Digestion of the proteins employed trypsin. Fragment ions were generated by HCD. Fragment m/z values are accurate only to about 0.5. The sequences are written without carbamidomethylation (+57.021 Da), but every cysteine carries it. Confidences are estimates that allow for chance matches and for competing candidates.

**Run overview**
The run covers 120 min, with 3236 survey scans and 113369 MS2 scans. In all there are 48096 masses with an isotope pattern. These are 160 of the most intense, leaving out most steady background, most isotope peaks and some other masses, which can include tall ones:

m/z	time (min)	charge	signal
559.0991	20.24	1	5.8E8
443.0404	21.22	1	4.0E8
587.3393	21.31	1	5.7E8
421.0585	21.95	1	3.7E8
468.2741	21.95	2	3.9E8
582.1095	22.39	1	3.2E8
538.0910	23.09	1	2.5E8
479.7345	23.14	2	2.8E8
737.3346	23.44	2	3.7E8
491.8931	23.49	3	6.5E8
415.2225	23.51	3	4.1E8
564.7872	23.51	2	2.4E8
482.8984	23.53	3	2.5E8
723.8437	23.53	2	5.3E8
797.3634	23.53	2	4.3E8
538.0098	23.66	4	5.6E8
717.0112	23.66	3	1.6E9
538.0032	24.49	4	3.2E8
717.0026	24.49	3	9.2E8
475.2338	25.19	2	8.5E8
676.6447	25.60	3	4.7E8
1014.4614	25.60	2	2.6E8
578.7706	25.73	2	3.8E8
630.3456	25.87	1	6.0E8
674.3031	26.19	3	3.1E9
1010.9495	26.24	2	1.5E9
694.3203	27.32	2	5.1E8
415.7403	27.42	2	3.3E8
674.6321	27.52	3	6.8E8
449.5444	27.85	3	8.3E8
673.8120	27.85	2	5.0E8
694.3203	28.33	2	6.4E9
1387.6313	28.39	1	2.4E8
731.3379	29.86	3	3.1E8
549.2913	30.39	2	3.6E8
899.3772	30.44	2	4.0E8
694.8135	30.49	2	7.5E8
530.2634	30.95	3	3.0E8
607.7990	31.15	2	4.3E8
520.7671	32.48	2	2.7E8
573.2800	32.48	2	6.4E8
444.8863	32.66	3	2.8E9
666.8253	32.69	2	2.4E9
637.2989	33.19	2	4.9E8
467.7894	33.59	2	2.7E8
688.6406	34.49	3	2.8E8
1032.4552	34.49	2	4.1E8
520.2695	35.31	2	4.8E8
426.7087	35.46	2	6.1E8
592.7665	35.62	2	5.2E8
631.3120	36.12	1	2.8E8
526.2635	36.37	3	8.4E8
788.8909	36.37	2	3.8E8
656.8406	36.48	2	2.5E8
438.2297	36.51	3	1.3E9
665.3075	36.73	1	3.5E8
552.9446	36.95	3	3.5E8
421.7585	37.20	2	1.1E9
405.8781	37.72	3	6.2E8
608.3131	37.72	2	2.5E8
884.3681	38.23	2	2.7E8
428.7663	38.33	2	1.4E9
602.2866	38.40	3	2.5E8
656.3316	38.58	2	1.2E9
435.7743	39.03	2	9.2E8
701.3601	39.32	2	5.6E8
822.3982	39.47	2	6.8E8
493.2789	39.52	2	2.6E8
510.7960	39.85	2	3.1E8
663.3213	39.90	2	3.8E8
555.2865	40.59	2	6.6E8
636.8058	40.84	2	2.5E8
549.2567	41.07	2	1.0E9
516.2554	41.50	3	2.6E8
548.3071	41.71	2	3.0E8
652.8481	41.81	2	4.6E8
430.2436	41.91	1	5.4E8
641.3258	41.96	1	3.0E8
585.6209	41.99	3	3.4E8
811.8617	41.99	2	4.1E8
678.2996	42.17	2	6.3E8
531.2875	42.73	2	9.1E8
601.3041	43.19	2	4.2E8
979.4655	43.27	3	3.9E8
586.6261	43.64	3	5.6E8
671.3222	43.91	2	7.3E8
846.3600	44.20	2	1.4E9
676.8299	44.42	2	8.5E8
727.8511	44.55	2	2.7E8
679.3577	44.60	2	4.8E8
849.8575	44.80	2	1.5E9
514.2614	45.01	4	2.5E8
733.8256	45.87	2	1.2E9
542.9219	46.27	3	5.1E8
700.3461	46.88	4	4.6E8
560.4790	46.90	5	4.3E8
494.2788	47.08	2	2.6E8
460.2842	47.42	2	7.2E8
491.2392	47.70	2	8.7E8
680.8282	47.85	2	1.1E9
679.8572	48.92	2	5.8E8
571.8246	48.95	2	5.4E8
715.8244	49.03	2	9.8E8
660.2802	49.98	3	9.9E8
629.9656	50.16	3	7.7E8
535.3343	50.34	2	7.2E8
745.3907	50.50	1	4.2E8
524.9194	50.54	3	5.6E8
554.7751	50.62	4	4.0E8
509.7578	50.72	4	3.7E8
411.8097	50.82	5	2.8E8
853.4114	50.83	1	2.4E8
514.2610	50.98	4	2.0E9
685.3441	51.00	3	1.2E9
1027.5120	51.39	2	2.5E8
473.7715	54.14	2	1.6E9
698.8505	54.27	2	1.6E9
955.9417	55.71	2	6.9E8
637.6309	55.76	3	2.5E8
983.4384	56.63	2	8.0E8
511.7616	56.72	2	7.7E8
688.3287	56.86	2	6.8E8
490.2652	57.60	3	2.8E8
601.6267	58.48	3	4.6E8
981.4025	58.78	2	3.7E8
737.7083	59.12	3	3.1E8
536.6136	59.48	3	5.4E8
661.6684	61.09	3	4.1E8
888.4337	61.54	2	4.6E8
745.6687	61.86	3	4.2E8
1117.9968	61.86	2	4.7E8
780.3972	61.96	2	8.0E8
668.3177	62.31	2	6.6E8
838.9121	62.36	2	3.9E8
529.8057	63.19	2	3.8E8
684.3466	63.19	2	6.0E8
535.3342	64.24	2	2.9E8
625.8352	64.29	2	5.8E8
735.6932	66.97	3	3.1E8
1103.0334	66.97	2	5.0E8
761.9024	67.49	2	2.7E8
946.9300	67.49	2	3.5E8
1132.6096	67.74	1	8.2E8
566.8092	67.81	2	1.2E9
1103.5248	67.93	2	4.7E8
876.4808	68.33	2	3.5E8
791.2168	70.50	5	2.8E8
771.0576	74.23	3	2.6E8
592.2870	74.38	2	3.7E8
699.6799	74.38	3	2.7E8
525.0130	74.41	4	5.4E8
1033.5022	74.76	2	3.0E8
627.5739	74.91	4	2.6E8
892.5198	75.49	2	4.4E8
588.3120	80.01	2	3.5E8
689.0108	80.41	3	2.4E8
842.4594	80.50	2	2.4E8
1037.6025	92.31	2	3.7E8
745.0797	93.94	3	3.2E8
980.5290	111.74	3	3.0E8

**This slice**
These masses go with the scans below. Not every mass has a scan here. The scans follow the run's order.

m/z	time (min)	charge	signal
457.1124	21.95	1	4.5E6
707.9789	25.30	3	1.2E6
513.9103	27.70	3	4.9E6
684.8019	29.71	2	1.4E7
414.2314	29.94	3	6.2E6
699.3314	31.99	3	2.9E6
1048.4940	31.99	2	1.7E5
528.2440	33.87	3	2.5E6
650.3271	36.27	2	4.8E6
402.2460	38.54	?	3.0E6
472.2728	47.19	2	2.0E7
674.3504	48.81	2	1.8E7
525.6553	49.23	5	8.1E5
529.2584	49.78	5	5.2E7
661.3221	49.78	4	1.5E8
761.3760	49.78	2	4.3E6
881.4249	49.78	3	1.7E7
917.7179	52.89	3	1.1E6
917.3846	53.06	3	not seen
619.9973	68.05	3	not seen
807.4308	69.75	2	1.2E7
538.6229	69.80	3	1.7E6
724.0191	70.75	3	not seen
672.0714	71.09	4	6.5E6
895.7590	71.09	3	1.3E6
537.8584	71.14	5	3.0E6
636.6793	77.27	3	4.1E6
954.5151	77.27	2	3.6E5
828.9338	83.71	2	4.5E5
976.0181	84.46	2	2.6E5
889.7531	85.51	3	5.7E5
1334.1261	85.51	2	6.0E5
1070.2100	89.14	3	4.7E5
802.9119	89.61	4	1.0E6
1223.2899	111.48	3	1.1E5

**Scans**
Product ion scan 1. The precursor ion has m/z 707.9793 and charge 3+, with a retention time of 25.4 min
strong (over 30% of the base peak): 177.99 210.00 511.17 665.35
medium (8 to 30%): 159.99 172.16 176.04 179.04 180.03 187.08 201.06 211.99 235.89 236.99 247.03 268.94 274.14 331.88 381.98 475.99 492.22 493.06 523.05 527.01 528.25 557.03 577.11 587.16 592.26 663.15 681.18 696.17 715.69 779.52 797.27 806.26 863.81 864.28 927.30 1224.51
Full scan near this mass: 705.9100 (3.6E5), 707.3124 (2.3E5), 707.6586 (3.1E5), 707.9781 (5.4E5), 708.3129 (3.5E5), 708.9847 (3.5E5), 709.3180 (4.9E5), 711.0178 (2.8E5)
Peptide: RPGAEPGNEGSTAHSYNQYS
ID confidence: very strong, 99%
Alternatives: n/a
Ions assigned: b2-NH3 236.99 | y2 268.94 | b4 381.98 | y4 or b5 511.17 | b11++ 527.01 | b12++ 577.11 | b7 665.35 | b14++ 681.18 | b8 779.52 | b16-H2O++ or y15-H2O++ 797.27 | y15++ or b16++ 806.26 | b17++ 863.81 | b18++ 927.30 | b13 1224.51

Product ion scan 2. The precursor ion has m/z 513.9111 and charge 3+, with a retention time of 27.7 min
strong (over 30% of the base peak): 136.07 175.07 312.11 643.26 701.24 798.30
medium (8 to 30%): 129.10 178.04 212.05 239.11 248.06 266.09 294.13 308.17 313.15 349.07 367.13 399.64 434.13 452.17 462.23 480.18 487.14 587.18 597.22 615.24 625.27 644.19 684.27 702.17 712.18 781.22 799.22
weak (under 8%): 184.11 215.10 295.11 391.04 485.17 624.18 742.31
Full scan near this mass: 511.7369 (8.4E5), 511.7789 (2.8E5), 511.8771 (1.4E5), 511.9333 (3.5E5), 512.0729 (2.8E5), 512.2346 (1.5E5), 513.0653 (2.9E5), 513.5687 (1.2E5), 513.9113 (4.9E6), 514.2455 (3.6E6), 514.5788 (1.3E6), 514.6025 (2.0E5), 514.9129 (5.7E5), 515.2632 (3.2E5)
Peptide: GAHTLYVPNCDHR
ID confidence: very strong, 99%
Alternatives: n/a
Ions assigned: b2 129.10 | immonium Y 136.07 | y1 175.07 | b4++ 184.11 | b3-H2O 248.06 | b3 266.09 | y2-H2O or y4++ 294.13 | y2 312.11 | b4-H2O 349.07 | b4 367.13 | y6++ 399.64 | a5 452.17 | b5-H2O 462.23 | b5 480.18 | y4 587.18 | b11++ or a6 615.24 | b6-H2O 625.27 | b6 643.26 | b6 isotope 644.19 | y5 701.24 | y5 isotope 702.17 | b7 742.31 | y6-NH3 781.22 | y6 798.30 | y6 isotope 799.22

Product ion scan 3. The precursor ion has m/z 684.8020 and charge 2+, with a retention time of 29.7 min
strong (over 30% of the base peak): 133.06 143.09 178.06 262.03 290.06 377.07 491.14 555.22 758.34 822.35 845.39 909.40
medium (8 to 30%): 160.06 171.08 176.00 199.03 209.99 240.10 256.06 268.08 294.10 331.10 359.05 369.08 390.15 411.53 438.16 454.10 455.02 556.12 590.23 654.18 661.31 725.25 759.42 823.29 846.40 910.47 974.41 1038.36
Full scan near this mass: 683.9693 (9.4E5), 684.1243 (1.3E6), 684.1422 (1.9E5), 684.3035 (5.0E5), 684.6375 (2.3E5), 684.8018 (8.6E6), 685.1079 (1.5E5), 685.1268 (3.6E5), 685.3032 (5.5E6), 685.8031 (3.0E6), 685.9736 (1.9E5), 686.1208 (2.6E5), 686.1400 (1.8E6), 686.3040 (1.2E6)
Peptide: GLCESPAVTCM[+15.9949]K
ID confidence: very strong, 99%
Alternatives: n/a
Ions assigned: a2 143.09 | b2 171.08 | y2 294.10 | b3 331.10 | y3 454.10 | y3 isotope 455.02 | y4 555.22 | y4 isotope 556.12 | y5 654.18 | y6 725.25 | y7 822.35 | y7 isotope 823.29 | y8 909.40 | y8 isotope 910.47 | y9 1038.36

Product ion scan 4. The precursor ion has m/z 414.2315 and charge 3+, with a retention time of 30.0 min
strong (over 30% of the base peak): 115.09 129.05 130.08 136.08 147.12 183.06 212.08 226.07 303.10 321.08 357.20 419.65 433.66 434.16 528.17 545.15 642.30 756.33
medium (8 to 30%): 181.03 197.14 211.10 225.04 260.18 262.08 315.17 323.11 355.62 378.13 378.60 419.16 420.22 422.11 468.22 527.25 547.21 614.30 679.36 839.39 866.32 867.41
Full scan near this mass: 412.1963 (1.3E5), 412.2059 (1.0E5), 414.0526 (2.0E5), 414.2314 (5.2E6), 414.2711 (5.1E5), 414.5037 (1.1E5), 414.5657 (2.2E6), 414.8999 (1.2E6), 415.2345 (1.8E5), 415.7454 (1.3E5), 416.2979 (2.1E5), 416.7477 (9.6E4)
Peptide: FIGPAIPQNQR
ID confidence: very strong, 99%
Alternatives: n/a
Ions assigned: y2 303.10 | y6++ 378.13 | b5-H2O 468.22 | y4-H2O 527.25 | y4 545.15 | y10++ 547.21 | y5 642.30

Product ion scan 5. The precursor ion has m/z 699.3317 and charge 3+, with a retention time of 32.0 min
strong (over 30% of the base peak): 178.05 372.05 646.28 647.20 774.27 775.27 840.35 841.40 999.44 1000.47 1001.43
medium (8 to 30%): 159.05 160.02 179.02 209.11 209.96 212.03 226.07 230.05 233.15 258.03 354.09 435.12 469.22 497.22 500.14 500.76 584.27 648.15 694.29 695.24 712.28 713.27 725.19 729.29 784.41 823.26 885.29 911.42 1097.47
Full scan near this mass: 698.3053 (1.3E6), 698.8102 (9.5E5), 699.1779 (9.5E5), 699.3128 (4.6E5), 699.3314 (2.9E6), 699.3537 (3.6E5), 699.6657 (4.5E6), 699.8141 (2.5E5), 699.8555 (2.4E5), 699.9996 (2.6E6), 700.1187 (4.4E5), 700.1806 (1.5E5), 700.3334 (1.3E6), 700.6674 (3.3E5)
Peptide: FLVHSQQPCPQGAPNCQK
ID confidence: very strong, 99%
Alternatives: n/a
Ions assigned: a2 233.15 | y2-NH3 258.03 | y3 435.12 | b8++ or a4 469.22 | b4 497.22 | y9++ 500.14 | b5 584.27 | y5 646.28 | y5 isotope 647.20 | b6-H2O 694.29 | b6-NH3 695.24 | b6 712.28 | y7 774.27 | b7 840.35 | y8-NH3 885.29 | b16++ 911.42 | y9 999.44 | b9 1097.47

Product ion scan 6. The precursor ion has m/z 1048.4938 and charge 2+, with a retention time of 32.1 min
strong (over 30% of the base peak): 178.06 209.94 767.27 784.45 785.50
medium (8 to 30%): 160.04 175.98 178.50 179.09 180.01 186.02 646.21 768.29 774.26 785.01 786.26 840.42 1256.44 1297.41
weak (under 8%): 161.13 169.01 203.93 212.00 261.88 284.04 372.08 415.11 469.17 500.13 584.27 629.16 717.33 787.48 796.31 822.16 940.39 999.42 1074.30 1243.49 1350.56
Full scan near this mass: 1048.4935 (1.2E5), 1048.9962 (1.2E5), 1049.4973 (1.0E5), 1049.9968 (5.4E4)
Same neutral mass as scan 5, at another charge and at about the same time. Recurring here: that scan's b5, b7, y5, y7, y9 and y9++.
Peptide: FLVHSQQPCPQGAPNCQK
ID confidence: strong, 90%
Alternatives: n/a
Ions assigned: a4 469.17 | y9++ 500.13 | b5 584.27 | y5-NH3 629.16 | y5 646.21 | y6 717.33 | y7 774.26 | b7 840.42 | y9 999.42 | y11 1256.44

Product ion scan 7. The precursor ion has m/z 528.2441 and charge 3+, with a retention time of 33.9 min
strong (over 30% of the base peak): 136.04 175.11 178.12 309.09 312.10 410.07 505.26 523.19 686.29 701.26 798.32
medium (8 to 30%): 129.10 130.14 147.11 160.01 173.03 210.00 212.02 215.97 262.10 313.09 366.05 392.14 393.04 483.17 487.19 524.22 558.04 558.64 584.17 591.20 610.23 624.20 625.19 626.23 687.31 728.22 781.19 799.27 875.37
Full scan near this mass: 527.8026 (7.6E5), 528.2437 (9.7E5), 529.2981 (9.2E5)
Peptide: none found

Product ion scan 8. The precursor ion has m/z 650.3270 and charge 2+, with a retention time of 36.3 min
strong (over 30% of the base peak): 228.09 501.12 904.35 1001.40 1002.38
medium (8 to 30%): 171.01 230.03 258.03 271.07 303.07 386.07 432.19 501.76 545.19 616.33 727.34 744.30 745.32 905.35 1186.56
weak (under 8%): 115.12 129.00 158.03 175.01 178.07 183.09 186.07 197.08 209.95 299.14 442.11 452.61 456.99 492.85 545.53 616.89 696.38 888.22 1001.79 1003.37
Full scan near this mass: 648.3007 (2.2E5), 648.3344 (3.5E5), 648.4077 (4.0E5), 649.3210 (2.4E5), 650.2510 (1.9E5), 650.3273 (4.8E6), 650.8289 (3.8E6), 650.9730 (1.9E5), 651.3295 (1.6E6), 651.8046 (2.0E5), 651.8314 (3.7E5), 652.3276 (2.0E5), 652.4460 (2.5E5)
Peptide: LGGAPCQALEAGR
ID confidence: very strong, 99%
Alternatives: n/a
Ions assigned: y1-NH3 158.03 | b2 171.01 | y1 175.01 | b3-H2O 209.95 | b3 228.09 | a4 271.07 | b4 299.14 | y3 303.07 | y4 432.19 | y8++ 452.61 | y9++ 501.12 | y5 545.19 | y6 616.33 | y7-NH3 727.34 | y7 744.30 | y7 isotope 745.32 | y8 904.35 | y8 isotope 905.35 | y9 1001.40 | y12 1186.56

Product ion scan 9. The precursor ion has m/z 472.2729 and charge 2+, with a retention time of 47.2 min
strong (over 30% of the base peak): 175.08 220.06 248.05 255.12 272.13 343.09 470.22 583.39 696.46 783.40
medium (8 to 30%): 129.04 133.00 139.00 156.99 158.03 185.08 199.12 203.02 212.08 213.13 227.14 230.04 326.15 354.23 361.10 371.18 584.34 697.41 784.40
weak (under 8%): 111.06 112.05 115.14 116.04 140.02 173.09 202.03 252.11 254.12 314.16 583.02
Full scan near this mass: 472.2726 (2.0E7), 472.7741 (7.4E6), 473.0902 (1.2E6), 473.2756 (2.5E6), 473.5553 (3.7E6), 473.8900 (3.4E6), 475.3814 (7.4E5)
Peptide: CSLIVVPR
ID confidence: very strong, 99%
Alternatives: n/a
Ions assigned: a1 133.00 | y1-H2O 156.99 | y1 175.08 | a2 220.06 | b2-H2O 230.04 | b2 248.05 | y2-H2O 254.12 | y2-NH3 255.12 | y2 272.13 | b3-H2O 343.09 | y3-NH3 354.23 | b3 361.10 | y3 371.18 | y4 470.22 | y5 583.39 | y5 isotope 584.34 | y6 696.46 | y6 isotope 697.41 | y7 783.40 | y7 isotope 784.40

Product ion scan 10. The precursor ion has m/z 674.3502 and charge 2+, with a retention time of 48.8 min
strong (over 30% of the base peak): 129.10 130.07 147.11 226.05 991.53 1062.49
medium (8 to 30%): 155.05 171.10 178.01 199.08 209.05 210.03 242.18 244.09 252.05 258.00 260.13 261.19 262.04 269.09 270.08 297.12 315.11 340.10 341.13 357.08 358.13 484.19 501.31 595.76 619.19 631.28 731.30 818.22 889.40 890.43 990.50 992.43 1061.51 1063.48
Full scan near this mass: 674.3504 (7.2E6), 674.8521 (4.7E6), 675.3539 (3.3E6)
Peptide: [+43.0058]-DKATCVEQILK
ID confidence: moderate, 80%
Alternatives: other [very weak, 20%]
Ions assigned: y1-H2O 129.10 | y1 147.11 | y2-H2O 242.18 | y2 260.13 | b2-H2O 269.09 | b2-NH3 270.08 | b3-H2O 340.10 | b3 358.13 | y4-NH3 484.19 | y4 501.31 | y10++ 595.76 | b5 619.19 | y7 889.40 | y8 990.50 | y9 1061.51

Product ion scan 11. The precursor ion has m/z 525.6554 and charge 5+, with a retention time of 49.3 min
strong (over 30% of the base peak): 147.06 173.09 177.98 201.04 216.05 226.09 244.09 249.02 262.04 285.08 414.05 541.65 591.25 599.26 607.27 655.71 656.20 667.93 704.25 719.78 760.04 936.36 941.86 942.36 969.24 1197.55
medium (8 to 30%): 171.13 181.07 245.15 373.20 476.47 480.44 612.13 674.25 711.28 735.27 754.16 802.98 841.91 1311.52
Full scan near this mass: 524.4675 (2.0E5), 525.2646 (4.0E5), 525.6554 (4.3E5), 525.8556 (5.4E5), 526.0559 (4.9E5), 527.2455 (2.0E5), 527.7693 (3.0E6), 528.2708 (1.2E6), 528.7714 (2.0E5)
Peptide: LSQEFHSLEDKLDLD[-18.0106]HKSEEDK
ID confidence: moderate, 75%
Alternatives: LSQEFHSLEDKLD[-18.0106]LDHKSEEDK [very weak, 5%]; other [very weak, 20%]
Localization is not certain.
Ions assigned for the first candidate: y1 147.06 | a2 173.09 | b2 201.04 | y2 262.04 | y3-H2O 373.20 | b12+++ or y8-H2O++ 476.47 | y12+++ 480.44 | y9++ 541.65 | y15+++ or y10++ 599.26 | y5 607.27 | y11++ 655.71 | y17+++ 674.25 | y12-NH3++ or y12-H2O++ 711.28 | y12++ 719.78 | y6 735.27 | y14++ 841.91 | y16++ 941.86 | y8 969.24 | y10 1197.55

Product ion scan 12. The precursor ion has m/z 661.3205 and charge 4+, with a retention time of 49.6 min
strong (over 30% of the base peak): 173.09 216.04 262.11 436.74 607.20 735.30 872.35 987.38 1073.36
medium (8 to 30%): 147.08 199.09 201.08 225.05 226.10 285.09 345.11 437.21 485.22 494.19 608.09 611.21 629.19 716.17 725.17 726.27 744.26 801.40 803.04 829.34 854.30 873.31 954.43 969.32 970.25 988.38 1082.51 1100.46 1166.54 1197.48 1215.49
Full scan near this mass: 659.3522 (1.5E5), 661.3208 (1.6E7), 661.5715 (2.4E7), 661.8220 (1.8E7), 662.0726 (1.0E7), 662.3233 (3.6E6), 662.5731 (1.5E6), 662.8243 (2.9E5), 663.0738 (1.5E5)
Peptide: LSQEFHSLEDKLDLDHKSEEDK
ID confidence: strong, 90%
Alternatives: n/a
Ions assigned: y1 147.08 | a2 173.09 | b2 201.08 | y2 262.11 | y7++ 436.74 | y8++ 494.19 | y5 607.20 | y5 isotope 608.09 | y6 735.30 | b7 829.34 | y7-H2O 854.30 | y7 872.35 | y7 isotope 873.31 | b16++ 954.43 | y8-H2O 969.32 | y8-H2O isotope 970.25 | y8 987.38 | y8 isotope 988.38 | y9-H2O 1082.51 | y9 1100.46 | y10-H2O 1197.48 | y10 1215.49

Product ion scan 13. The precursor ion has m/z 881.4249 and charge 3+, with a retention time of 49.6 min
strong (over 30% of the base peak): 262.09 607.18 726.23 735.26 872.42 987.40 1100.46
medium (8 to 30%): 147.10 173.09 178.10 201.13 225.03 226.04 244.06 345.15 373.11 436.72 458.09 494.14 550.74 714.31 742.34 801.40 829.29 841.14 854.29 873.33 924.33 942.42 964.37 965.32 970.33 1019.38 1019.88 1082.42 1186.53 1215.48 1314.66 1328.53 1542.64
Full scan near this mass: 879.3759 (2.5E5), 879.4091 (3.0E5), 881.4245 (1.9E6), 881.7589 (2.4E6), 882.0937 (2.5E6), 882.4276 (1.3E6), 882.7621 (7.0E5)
The same neutral mass as scan 12, in a different charge state and at about the same time. Shared peaks include scan 12's y5, y6, y7, y7++, y8, y8++, y9 and y10.
Peptide: LSQEFHSLEDKLDLDHKSEEDK
ID confidence: very strong, 99%
Alternatives: n/a
Ions assigned: y1 147.10 | a2 173.09 | b2 201.13 | y2-H2O 244.06 | y2 262.09 | y3-H2O 373.11 | y7++ 436.72 | b4 458.09 | y8++ 494.14 | y9++ 550.74 | y5 607.18 | b12++ or a6 714.31 | y6 735.26 | b6 742.34 | a7 801.40 | b7 829.29 | y7-H2O 854.29 | y7 872.42 | y7 isotope 873.33 | b8-H2O 924.33 | b8 942.42 | y8-NH3 970.33 | y8 987.40 | y17++ 1019.38 | y9-H2O 1082.42 | y9 1100.46 | b10 1186.53 | y10 1215.48 | b11 1314.66 | y11 1328.53 | b13 1542.64

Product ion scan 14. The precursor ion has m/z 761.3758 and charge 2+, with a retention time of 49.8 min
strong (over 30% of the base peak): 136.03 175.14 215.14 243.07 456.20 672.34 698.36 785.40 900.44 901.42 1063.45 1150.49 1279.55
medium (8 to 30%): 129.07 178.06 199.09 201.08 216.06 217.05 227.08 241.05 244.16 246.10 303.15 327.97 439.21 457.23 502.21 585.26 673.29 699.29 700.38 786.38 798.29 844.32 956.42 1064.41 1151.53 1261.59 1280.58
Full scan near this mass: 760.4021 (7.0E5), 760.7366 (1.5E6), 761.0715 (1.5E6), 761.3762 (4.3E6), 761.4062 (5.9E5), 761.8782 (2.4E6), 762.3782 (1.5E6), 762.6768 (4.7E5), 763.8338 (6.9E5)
Peptide: LEESYDLSEPLAR
ID confidence: very strong, 99%
Alternatives: n/a
Ions assigned: immonium Y 136.03 | y1 175.14 | a2 215.14 | b2 243.07 | y2 246.10 | y4-NH3 439.21 | y4 456.20 | y4 isotope 457.23 | y5 585.26 | y6 672.34 | y6 isotope 673.29 | y7 785.40 | y7 isotope 786.38 | y8 900.44 | y8 isotope 901.42 | y9 1063.45 | y9 isotope 1064.41 | y10 1150.49 | y10 isotope 1151.53 | y11-H2O 1261.59 | y11 1279.55 | y11 isotope 1280.58

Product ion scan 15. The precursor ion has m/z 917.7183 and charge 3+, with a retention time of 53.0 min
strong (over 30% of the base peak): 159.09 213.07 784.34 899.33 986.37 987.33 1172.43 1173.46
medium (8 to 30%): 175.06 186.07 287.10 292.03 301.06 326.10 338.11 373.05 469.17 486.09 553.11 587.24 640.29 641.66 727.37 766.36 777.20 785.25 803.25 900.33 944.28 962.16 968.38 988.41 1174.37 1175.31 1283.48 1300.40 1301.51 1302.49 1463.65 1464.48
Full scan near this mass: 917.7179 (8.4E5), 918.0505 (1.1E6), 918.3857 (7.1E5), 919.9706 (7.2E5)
Peptide: N[+0.9840]GQGQTSGACPDLYQWSDGSSSQYR picked at isotope +1
ID confidence: strong, 85%
Alternatives: other [very weak, 15%]
Ions assigned: immonium W 159.09 | y1 175.06 | b3 301.06 | y2 338.11 | b5-NH3 469.17 | b5 486.09 | y4 553.11 | b6 587.24 | y5 640.29 | y6 727.37 | y7-H2O 766.36 | y7 784.34 | y8 899.33 | y8 isotope 900.33 | b10-H2O 944.28 | b10 962.16 | y9-H2O 968.38 | y9 986.37 | y9 isotope 987.33 | y10 1172.43 | y10 isotope 1173.46 | y11-NH3 1283.48 | y11 1300.40 | y11 isotope 1301.51 | y12 1463.65 | y12 isotope 1464.48

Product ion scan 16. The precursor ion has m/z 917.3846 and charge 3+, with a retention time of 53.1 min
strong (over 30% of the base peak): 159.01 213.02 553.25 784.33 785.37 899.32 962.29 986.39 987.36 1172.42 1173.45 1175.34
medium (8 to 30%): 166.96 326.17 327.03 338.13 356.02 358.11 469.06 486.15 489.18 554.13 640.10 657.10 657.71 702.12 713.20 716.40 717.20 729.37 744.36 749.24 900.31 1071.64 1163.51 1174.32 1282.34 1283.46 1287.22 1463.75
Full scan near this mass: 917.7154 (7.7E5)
Peptide: N[+0.9840]GQGQTSGACPDLYQWSDGSSSQYR
ID confidence: moderate, 80%
Alternatives: NGQ[+0.9840]GQTSGACPDLYQWSDGSSSQYR [very weak, 10%]
Localization is not certain.
Ions assigned for the first candidate: immonium W 159.01 | y2 338.13 | b4 358.11 | b5-NH3 469.06 | b5 486.15 | y4 553.25 | b8-H2O 713.20 | y7 784.33 | y7 isotope 785.37 | y8 899.32 | y8 isotope 900.31 | b10 962.29 | y9 986.39 | y9 isotope 987.36 | y10 1172.42 | y10 isotope 1173.45 | y11-NH3 1283.46

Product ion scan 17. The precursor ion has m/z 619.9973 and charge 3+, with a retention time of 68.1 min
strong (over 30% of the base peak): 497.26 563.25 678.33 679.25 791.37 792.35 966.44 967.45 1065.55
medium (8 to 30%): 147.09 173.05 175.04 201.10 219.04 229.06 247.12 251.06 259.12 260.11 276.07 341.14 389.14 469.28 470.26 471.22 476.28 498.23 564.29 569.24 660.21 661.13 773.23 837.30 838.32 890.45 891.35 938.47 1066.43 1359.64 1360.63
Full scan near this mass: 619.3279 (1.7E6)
Peptide: VFIHPGWEVLDSSITR picked at isotope +2
ID confidence: very strong, 99%
Alternatives: n/a
Ions assigned: y1 175.04 | a2 219.04 | b2-H2O 229.06 | b2 247.12 | y2-NH3 259.12 | y2 276.07 | y3 389.14 | a4 469.28 | y4 476.28 | b4 497.26 | b4 isotope 498.23 | y5 563.25 | y5 isotope 564.29 | y6-H2O 660.21 | y6 678.33 | y6 isotope 679.25 | y7 791.37 | y7 isotope 792.35 | b7 837.30 | y8 890.45 | y8 isotope 891.35 | b8 966.44 | b8 isotope 967.45 | b9 1065.55 | b9 isotope 1066.43 | y12 1359.64 | y12 isotope 1360.63

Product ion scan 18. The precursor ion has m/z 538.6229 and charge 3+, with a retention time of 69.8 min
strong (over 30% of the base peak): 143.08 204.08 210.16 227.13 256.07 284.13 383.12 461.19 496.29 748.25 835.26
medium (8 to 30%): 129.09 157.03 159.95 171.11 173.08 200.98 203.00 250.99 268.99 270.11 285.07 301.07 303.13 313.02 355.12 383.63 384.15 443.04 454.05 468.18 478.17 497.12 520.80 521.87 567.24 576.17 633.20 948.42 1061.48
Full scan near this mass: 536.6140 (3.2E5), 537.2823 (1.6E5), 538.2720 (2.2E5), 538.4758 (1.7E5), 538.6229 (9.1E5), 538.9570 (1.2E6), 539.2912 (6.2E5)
Peptide: AVPWVILSDGDGTVGK
ID confidence: very strong, 99%
Alternatives: n/a
Ions assigned: y1-H2O 129.09 | a2 143.08 | b2 171.11 | y2 204.08 | y3 303.13 | b4 454.05 | y5 461.19 | y6 576.17 | y7 633.20 | y8 748.25 | y9 835.26 | y10 948.42 | y11 1061.48

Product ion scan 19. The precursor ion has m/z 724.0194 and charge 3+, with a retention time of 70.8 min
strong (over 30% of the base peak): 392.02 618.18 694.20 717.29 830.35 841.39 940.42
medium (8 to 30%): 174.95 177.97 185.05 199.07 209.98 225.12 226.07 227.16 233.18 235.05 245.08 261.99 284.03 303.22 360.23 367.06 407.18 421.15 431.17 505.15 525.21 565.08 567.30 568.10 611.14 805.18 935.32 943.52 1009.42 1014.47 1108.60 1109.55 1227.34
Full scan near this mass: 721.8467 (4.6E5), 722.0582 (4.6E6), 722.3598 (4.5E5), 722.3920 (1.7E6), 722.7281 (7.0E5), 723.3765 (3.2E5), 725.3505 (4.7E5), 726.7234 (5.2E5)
Peptide: HCLPGEFVSEALLVPEGCR
ID confidence: very strong, 99%
Alternatives: n/a
Ions assigned: y1 174.95 | y3 392.02 | b7++ 421.15 | b9-H2O++ 505.15 | b5 565.08 | y5 618.18 | b6 694.20 | y6 717.29 | y7 830.35 | b7 841.39 | b8 940.42 | y8 943.52 | b9-H2O 1009.42 | y9 1014.47 | b11 1227.34

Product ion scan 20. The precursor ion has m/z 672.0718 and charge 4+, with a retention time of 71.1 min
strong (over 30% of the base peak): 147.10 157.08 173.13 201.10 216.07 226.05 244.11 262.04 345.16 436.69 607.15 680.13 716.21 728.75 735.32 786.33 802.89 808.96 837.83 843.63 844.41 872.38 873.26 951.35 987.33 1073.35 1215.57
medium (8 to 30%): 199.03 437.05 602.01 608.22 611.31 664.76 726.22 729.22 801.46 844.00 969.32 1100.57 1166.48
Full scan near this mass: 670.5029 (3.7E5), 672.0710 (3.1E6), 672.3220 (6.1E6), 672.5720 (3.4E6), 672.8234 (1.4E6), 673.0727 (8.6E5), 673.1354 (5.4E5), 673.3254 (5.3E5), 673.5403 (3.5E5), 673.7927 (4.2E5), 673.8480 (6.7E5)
Against scan 12, the neutral mass is about 43.01 Da heavier. The peaks in common include scan 12's y1, y2, y5, y6, y8, y9 and y10. Moved by the same mass: that scan's b2 to 244.11.
Peptide: [+43.0058]-LSQEFHSLEDKLDLDHKSEEDK
ID confidence: moderate, 70%
Alternatives: other [very weak, 30%]
Ions assigned: y1 147.10 | b1 157.08 | a2 216.07 | b2-H2O 226.05 | b2 244.11 | y2 262.04 | b7++ or y7++ 436.69 | y5 607.15 | y5 isotope 608.22 | y11++ 664.76 | y17+++ 680.13 | y12++ 728.75 | y6 735.32 | y13++ 786.33 | y21+++ 844.00 | y7 or b7 872.38 | y16++ 951.35 | y8-H2O 969.32 | y8 987.33 | y9 1100.57 | y10 1215.57

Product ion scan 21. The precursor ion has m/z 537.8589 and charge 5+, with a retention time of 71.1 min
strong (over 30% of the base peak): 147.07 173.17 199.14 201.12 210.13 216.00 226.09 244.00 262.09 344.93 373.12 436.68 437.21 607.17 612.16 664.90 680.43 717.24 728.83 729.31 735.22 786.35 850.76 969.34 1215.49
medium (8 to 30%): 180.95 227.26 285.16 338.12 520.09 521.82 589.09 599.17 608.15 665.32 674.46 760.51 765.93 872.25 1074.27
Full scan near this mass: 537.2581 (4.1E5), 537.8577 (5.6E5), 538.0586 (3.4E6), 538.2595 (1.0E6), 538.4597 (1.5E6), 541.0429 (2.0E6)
Against scan 12, this peptide measures about 43.01 Da heavier. Shared peaks include scan 12's y1, y2, y5, y6 and y10. Moved by the same mass: scan 12's b2 to 244.00.
Peptide: [+43.0058]-LSQEFHSLEDKLDLDHKSEEDK
ID confidence: moderate, 80%
Alternatives: other [very weak, 20%]
Ions assigned: y1 147.07 | a2 216.00 | b2-H2O 226.09 | b2 244.00 | y2 262.09 | b7++ or y7++ 436.68 | y4 520.09 | y5-H2O 589.09 | y5 607.17 | y5 isotope 608.15 | y11++ 664.90 | y12++ 728.83 | y6 735.22 | b19+++ or y19-H2O+++ 765.93 | y13++ 786.35 | y14++ 850.76 | y7 or b7 872.25 | y10 1215.49

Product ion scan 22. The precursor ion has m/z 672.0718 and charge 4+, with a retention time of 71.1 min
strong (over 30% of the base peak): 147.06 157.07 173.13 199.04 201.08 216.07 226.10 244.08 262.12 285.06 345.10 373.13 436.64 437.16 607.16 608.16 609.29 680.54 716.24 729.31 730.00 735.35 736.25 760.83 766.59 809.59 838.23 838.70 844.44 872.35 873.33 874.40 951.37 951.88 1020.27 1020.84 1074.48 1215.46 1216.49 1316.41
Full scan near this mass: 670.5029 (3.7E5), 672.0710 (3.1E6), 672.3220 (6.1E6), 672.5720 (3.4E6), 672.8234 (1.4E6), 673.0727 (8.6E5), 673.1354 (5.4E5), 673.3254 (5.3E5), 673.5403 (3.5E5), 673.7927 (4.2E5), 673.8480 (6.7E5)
Peptide: [+43.0058]-LSQEFHSLEDKLDLDHKSEEDK
ID confidence: very weak, 35%
Alternatives: other [moderate, 65%]
Ions assigned: y1 147.06 | b1 157.07 | a2 216.07 | b2-H2O 226.10 | b2 244.08 | y2 262.12 | b7++ or y7++ 436.64 | y5 607.16 | y12++ or y18+++ 729.31 | y6 735.35 | y7 or b7 872.35 | y16++ 951.37 | y10 1215.46

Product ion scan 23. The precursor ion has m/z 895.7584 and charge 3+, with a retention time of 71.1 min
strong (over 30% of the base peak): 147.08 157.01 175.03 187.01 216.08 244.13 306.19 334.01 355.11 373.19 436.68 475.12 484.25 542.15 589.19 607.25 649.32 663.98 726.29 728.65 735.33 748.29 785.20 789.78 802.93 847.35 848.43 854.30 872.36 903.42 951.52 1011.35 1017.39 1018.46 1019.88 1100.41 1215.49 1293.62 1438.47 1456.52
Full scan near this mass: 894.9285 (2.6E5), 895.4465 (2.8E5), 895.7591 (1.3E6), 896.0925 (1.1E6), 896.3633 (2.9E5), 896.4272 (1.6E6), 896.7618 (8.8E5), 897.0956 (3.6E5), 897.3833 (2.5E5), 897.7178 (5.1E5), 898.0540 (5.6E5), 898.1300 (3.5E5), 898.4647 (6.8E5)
Against scan 12, the neutral mass is about 43.00 Da heavier. Recurring here: scan 12's y1, y5, y6, y9 and y10. Moved by the same mass: that scan's b2 to 244.13.
Peptide: [+43.0058]-LSQEFHSLEDKLDLDHKSEEDK
ID confidence: moderate, 70%
Alternatives: other [very weak, 30%]
Ions assigned: y1 147.08 | b1 157.01 | a2 216.08 | b2 244.13 | b3-NH3 355.11 | b7++ or y7++ 436.68 | y5 607.25 | y6 735.33 | b21+++ 847.35 | b7-H2O or y7-H2O 854.30 | y7 or b7 872.36 | y17++ 1019.88 | y9 1100.41 | y10 1215.49

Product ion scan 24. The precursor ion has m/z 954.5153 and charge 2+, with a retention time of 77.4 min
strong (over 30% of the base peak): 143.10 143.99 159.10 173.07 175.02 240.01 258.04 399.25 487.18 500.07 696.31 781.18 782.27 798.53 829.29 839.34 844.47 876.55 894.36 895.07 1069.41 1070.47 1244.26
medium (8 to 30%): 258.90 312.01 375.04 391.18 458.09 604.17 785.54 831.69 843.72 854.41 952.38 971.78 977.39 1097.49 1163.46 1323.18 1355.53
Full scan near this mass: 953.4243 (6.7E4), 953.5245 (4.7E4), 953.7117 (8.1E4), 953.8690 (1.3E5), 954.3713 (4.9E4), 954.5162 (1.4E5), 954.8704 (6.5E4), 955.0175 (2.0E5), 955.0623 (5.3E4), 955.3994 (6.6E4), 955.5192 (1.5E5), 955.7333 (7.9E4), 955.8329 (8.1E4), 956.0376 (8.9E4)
Peptide: SLGLTDDHIIFPVPIDR
ID confidence: very strong, 99%
Alternatives: n/a
Ions assigned: a2 173.07 | y1 175.02 | b3-H2O 240.01 | b3 258.04 | y4 500.07 | y10++ 604.17 | y6 696.31 | b8 839.34 | y15++ 854.41 | b9 952.38 | y9 1069.41

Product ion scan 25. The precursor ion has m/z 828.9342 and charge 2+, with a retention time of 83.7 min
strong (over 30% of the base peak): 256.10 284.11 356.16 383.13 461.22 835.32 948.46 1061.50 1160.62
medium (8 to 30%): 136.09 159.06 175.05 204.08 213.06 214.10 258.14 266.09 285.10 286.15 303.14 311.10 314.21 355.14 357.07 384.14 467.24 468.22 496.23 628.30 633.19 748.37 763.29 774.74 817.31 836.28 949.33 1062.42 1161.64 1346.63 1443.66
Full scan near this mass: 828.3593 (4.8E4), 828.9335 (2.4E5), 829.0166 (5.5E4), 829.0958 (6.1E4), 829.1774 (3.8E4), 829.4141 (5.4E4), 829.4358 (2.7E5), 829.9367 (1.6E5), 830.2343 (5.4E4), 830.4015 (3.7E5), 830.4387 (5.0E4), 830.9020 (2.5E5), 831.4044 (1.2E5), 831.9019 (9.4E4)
Relative to scan 18, the neutral mass is about 43.01 Da heavier. Recurring here: that scan's y2, y3, y5, y7, y8, y9, y10 and y11. Shifted by that mass: that scan's b2 to 214.10.
Peptide: [+43.0058]-AVPWVILSDGDGTVGK
ID confidence: moderate, 75%
Alternatives: other [very weak, 25%]
Ions assigned: immonium W 159.06 | y2 204.08 | b2 214.10 | y3 303.14 | b3 311.10 | y5 461.22 | y7 633.19 | y8 748.37 | y9-H2O 817.31 | y9 835.32 | y9 isotope 836.28 | y10 948.46 | y10 isotope 949.33 | y11 1061.50 | y11 isotope 1062.42 | y12 1160.62 | y12 isotope 1161.64 | y13 1346.63 | y14 1443.66

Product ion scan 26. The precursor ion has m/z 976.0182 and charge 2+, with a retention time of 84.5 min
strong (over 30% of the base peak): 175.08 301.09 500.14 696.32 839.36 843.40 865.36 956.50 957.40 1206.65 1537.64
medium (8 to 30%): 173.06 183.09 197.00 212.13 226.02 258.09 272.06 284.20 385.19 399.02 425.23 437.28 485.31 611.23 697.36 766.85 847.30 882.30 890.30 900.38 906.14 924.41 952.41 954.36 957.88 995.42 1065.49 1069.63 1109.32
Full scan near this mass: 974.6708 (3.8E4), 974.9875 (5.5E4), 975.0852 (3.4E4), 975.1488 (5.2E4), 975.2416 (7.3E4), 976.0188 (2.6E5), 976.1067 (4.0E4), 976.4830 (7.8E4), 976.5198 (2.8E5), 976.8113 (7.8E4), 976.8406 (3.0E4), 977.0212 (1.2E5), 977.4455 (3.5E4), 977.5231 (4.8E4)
Relative to scan 24, the neutral mass is about 43.01 Da heavier. Shared peaks include that scan's y1, y4, y6 and y9. Shifted by that mass: scan 24's b3 to 301.09, b8 to 882.30, b9 to 995.42.
Peptide: [+43.0058]-SLGLTDDHIIFPVPIDR
ID confidence: moderate, 80%
Alternatives: other [very weak, 20%]
Ions assigned: y1 175.08 | b2-H2O 226.02 | y2-H2O 272.06 | b3 301.09 | y3-H2O 385.19 | y4 500.14 | y6 696.32 | y6 isotope 697.36 | y7 843.40 | b8 882.30 | y8 956.50 | y8 isotope 957.40 | b9 995.42 | y9 1069.63 | y10 1206.65 | y13 1537.64

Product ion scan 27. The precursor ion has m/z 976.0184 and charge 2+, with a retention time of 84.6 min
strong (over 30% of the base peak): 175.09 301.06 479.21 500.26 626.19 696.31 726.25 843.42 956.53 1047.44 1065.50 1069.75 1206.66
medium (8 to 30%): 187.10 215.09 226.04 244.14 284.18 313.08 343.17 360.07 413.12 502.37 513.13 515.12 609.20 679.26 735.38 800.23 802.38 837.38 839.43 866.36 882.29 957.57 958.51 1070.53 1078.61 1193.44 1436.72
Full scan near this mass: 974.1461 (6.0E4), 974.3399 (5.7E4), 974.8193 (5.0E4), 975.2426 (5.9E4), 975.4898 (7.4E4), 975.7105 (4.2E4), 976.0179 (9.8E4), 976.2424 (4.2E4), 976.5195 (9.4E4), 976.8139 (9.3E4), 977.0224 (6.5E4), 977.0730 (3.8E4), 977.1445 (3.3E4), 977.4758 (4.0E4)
Against scan 24, the neutral mass is about 43.01 Da heavier. Recurring here: scan 24's y1, y4, y6 and y9. Shifted by that mass: scan 24's b3 to 301.06, b8 to 882.29.
Peptide: [+43.0058]-SLGLTDDHIIFPVPIDR
ID confidence: strong, 85%
Alternatives: other [very weak, 15%]
Ions assigned: y1 175.09 | b2-H2O 226.04 | b2 244.14 | b3 301.06 | y8++ 479.21 | y4 500.26 | b5 515.12 | y6-NH3 679.26 | y6 696.31 | b13++ 726.25 | y7 843.42 | b8 882.29 | y8 956.53 | y8 isotope 957.57 | y9 1069.75 | y10 1206.66 | y12 1436.72

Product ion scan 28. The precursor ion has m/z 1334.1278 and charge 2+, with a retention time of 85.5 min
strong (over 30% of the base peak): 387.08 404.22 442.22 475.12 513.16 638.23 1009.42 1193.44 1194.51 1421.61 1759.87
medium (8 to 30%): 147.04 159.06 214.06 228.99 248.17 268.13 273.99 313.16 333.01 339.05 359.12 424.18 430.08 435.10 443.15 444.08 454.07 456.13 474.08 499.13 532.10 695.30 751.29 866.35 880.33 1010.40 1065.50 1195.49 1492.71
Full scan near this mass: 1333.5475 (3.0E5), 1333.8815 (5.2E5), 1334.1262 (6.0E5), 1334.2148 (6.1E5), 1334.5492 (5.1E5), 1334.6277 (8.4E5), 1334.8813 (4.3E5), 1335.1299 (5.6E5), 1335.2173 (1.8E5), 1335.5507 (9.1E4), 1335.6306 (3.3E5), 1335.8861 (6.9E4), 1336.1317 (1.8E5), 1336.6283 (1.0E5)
Peptide: [+43.0058]-DDLSGYVDPGLALQDAQDLYAAGEK
ID confidence: strong, 90%
Alternatives: n/a
Ions assigned: y1 147.04 | b1 159.06 | b2 273.99 | y3 333.01 | a3 359.12 | b3 387.08 | y4 404.22 | b4-H2O 456.13 | b4 474.08 | y5 475.12 | b5-H2O 513.16 | y6 638.23 | y7 751.29 | y8 866.35 | a8 or y17++ 880.33 | y10 1065.50 | y13 1421.61 | y14 1492.71 | y17 1759.87

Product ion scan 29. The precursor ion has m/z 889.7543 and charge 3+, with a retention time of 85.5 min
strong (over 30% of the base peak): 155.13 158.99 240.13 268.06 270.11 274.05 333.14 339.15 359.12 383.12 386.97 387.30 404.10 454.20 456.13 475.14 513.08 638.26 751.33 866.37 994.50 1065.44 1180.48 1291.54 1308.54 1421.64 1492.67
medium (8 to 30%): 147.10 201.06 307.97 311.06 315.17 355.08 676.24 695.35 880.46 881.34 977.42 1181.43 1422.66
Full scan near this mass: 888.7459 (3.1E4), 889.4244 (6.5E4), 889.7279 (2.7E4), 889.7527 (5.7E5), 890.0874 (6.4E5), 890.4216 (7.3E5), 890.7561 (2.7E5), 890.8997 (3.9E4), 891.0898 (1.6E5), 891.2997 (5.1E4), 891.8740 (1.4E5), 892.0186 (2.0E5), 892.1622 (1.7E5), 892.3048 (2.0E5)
Same neutral mass as scan 28, at another charge and at about the same time. Shared peaks include scan 28's y4, y5, y6, y7, y8, y10, y13 and y14.
Peptide: [+43.0058]-DDLSGYVDPGLALQDAQDLYAAGEK
ID confidence: moderate, 70%
Alternatives: other [very weak, 30%]
Ions assigned: y1 147.10 | b1 158.99 | b2 274.05 | y3-H2O 315.17 | y3 333.14 | a3 359.12 | b3 386.97 | y4 404.10 | b4-H2O 456.13 | y5 475.14 | y6 638.26 | b6-H2O 676.24 | y7 751.33 | y8 866.37 | y17++ 880.46 | y9-NH3 977.42 | y9 994.50 | y10 1065.44 | y11 1180.48 | y11 isotope 1181.43 | y12 1308.54 | y13 1421.64 | y13 isotope 1422.66 | y14 1492.67

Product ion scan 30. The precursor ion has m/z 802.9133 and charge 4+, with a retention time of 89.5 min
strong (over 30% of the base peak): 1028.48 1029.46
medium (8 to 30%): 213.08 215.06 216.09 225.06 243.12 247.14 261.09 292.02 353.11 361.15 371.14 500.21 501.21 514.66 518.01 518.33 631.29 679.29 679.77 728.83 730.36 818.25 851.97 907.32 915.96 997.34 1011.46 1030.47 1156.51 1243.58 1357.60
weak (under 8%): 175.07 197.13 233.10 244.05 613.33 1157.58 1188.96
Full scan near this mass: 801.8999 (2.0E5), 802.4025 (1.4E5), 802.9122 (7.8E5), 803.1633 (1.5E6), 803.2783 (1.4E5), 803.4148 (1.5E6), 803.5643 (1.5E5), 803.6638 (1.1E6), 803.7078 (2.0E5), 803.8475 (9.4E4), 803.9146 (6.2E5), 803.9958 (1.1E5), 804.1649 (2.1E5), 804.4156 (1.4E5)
Peptide: ELQFLVLENEYQVFVNSKPICQFAHR
ID confidence: very strong, 99%
Alternatives: n/a
Ions assigned: y1 175.07 | a2 215.06 | b2-H2O 225.06 | b2 243.12 | b3-H2O 353.11 | b3 371.14 | b4-H2O 500.21 | b4-NH3 501.21 | y8++ 514.66 | b4 518.33 | b5-H2O 613.33 | b5 631.29 | y11++ 679.77 | y12++ 728.83 | b6 730.36 | y6 818.25 | y14++ 851.97 | y15++ 915.96 | y16++ 997.34 | y8-NH3 1011.46 | y8 1028.48 | y8 isotope 1029.46 | y9 1156.51 | y9 isotope 1157.58 | y10 1243.58 | y11 1357.60

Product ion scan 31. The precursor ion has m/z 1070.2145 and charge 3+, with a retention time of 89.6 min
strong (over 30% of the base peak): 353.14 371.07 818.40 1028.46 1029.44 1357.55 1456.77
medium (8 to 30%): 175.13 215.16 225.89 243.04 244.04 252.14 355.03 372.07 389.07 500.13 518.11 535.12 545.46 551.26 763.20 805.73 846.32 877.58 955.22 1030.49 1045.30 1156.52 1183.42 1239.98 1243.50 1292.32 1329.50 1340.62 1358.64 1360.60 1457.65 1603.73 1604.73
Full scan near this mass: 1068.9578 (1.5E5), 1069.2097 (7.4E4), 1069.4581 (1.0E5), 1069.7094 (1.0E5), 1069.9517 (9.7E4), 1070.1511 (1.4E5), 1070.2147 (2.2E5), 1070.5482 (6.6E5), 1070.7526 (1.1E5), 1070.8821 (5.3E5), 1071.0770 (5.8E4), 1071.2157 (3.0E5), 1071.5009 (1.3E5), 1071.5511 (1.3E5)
Same neutral mass as scan 30, at another charge and at about the same time. Recurring here: scan 30's b3, b4, y1, y6, y8, y9, y10 and y11.
Peptide: ELQFLVLENEYQVFVNSKPICQFAHR
ID confidence: very strong, 99%
Alternatives: n/a
Ions assigned: y1 175.13 | b2 243.04 | b3-H2O 353.14 | b3 371.07 | b4-H2O 500.13 | b4 518.11 | y6 818.40 | y8 1028.46 | y8 isotope 1029.44 | y9 1156.52 | y19++ 1183.42 | y20++ 1239.98 | y10 1243.50 | b22++ or y11-NH3 1340.62 | y11 1357.55 | y11 isotope 1358.64 | b11-H2O 1360.60 | y12 1456.77 | y12 isotope 1457.65 | y13 1603.73 | y13 isotope 1604.73

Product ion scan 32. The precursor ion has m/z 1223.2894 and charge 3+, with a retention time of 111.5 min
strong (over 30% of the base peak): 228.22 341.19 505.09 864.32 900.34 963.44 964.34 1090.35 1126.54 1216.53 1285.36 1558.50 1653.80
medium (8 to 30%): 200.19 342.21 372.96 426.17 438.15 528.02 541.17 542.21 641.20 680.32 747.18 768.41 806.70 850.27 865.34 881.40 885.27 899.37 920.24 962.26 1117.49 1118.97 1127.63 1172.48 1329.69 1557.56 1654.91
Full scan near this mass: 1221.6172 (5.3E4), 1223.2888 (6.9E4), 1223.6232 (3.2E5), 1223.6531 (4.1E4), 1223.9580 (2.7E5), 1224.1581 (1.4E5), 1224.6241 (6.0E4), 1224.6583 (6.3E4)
Peptide: LNIAGTDTLVFSVVINQVLLSDAGTYVCQAGDDAK
ID confidence: weak, 60%
Alternatives: other [weak, 40%]
Ions assigned: a2 or y2-H2O 200.19 | b2 228.22 | b3 341.19 | y5 505.09 | b8-H2O 768.41 | y8 864.32 | y8 isotope 865.34 | b9-H2O 881.40 | b9 899.37 | y9 963.44 | y10 1126.54 | y15 1557.56

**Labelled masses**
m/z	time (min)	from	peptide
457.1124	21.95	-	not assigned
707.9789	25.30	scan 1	RPGAEPGNEGSTAHSYNQYS
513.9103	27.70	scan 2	GAHTLYVPNCDHR
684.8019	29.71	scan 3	GLCESPAVTCM[+15.9949]K
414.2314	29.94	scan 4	FIGPAIPQNQR
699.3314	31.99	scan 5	FLVHSQQPCPQGAPNCQK
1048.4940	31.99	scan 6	FLVHSQQPCPQGAPNCQK
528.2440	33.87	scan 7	not assigned
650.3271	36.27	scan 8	LGGAPCQALEAGR
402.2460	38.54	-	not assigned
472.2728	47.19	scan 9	CSLIVVPR
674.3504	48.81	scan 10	[+43.0058]-DKATCVEQILK (uncertain)
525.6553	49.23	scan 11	LSQEFHSLEDKLDLD[-18.0106]HKSEEDK (uncertain)
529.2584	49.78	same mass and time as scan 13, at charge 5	LSQEFHSLEDKLDLDHKSEEDK
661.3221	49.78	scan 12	LSQEFHSLEDKLDLDHKSEEDK
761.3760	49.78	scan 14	LEESYDLSEPLAR
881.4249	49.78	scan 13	LSQEFHSLEDKLDLDHKSEEDK
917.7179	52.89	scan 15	N[+0.9840]GQGQTSGACPDLYQWSDGSSSQYR picked at isotope +1
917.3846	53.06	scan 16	N[+0.9840]GQGQTSGACPDLYQWSDGSSSQYR (site uncertain)
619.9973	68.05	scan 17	VFIHPGWEVLDSSITR picked at isotope +2
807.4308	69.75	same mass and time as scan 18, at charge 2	AVPWVILSDGDGTVGK
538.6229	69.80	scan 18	AVPWVILSDGDGTVGK
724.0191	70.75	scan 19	HCLPGEFVSEALLVPEGCR
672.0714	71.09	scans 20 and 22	[+43.0058]-LSQEFHSLEDKLDLDHKSEEDK (uncertain)
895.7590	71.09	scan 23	[+43.0058]-LSQEFHSLEDKLDLDHKSEEDK (uncertain)
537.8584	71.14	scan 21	[+43.0058]-LSQEFHSLEDKLDLDHKSEEDK (uncertain)
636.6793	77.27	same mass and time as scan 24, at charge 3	SLGLTDDHIIFPVPIDR
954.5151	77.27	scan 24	SLGLTDDHIIFPVPIDR
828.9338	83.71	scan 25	[+43.0058]-AVPWVILSDGDGTVGK (uncertain)
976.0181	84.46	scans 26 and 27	[+43.0058]-SLGLTDDHIIFPVPIDR
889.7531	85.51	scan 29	[+43.0058]-DDLSGYVDPGLALQDAQDLYAAGEK (uncertain)
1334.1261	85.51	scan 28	[+43.0058]-DDLSGYVDPGLALQDAQDLYAAGEK
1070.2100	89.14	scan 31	ELQFLVLENEYQVFVNSKPICQFAHR
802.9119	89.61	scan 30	ELQFLVLENEYQVFVNSKPICQFAHR
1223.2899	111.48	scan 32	LNIAGTDTLVFSVVINQVLLSDAGTYVCQAGDDAK (uncertain)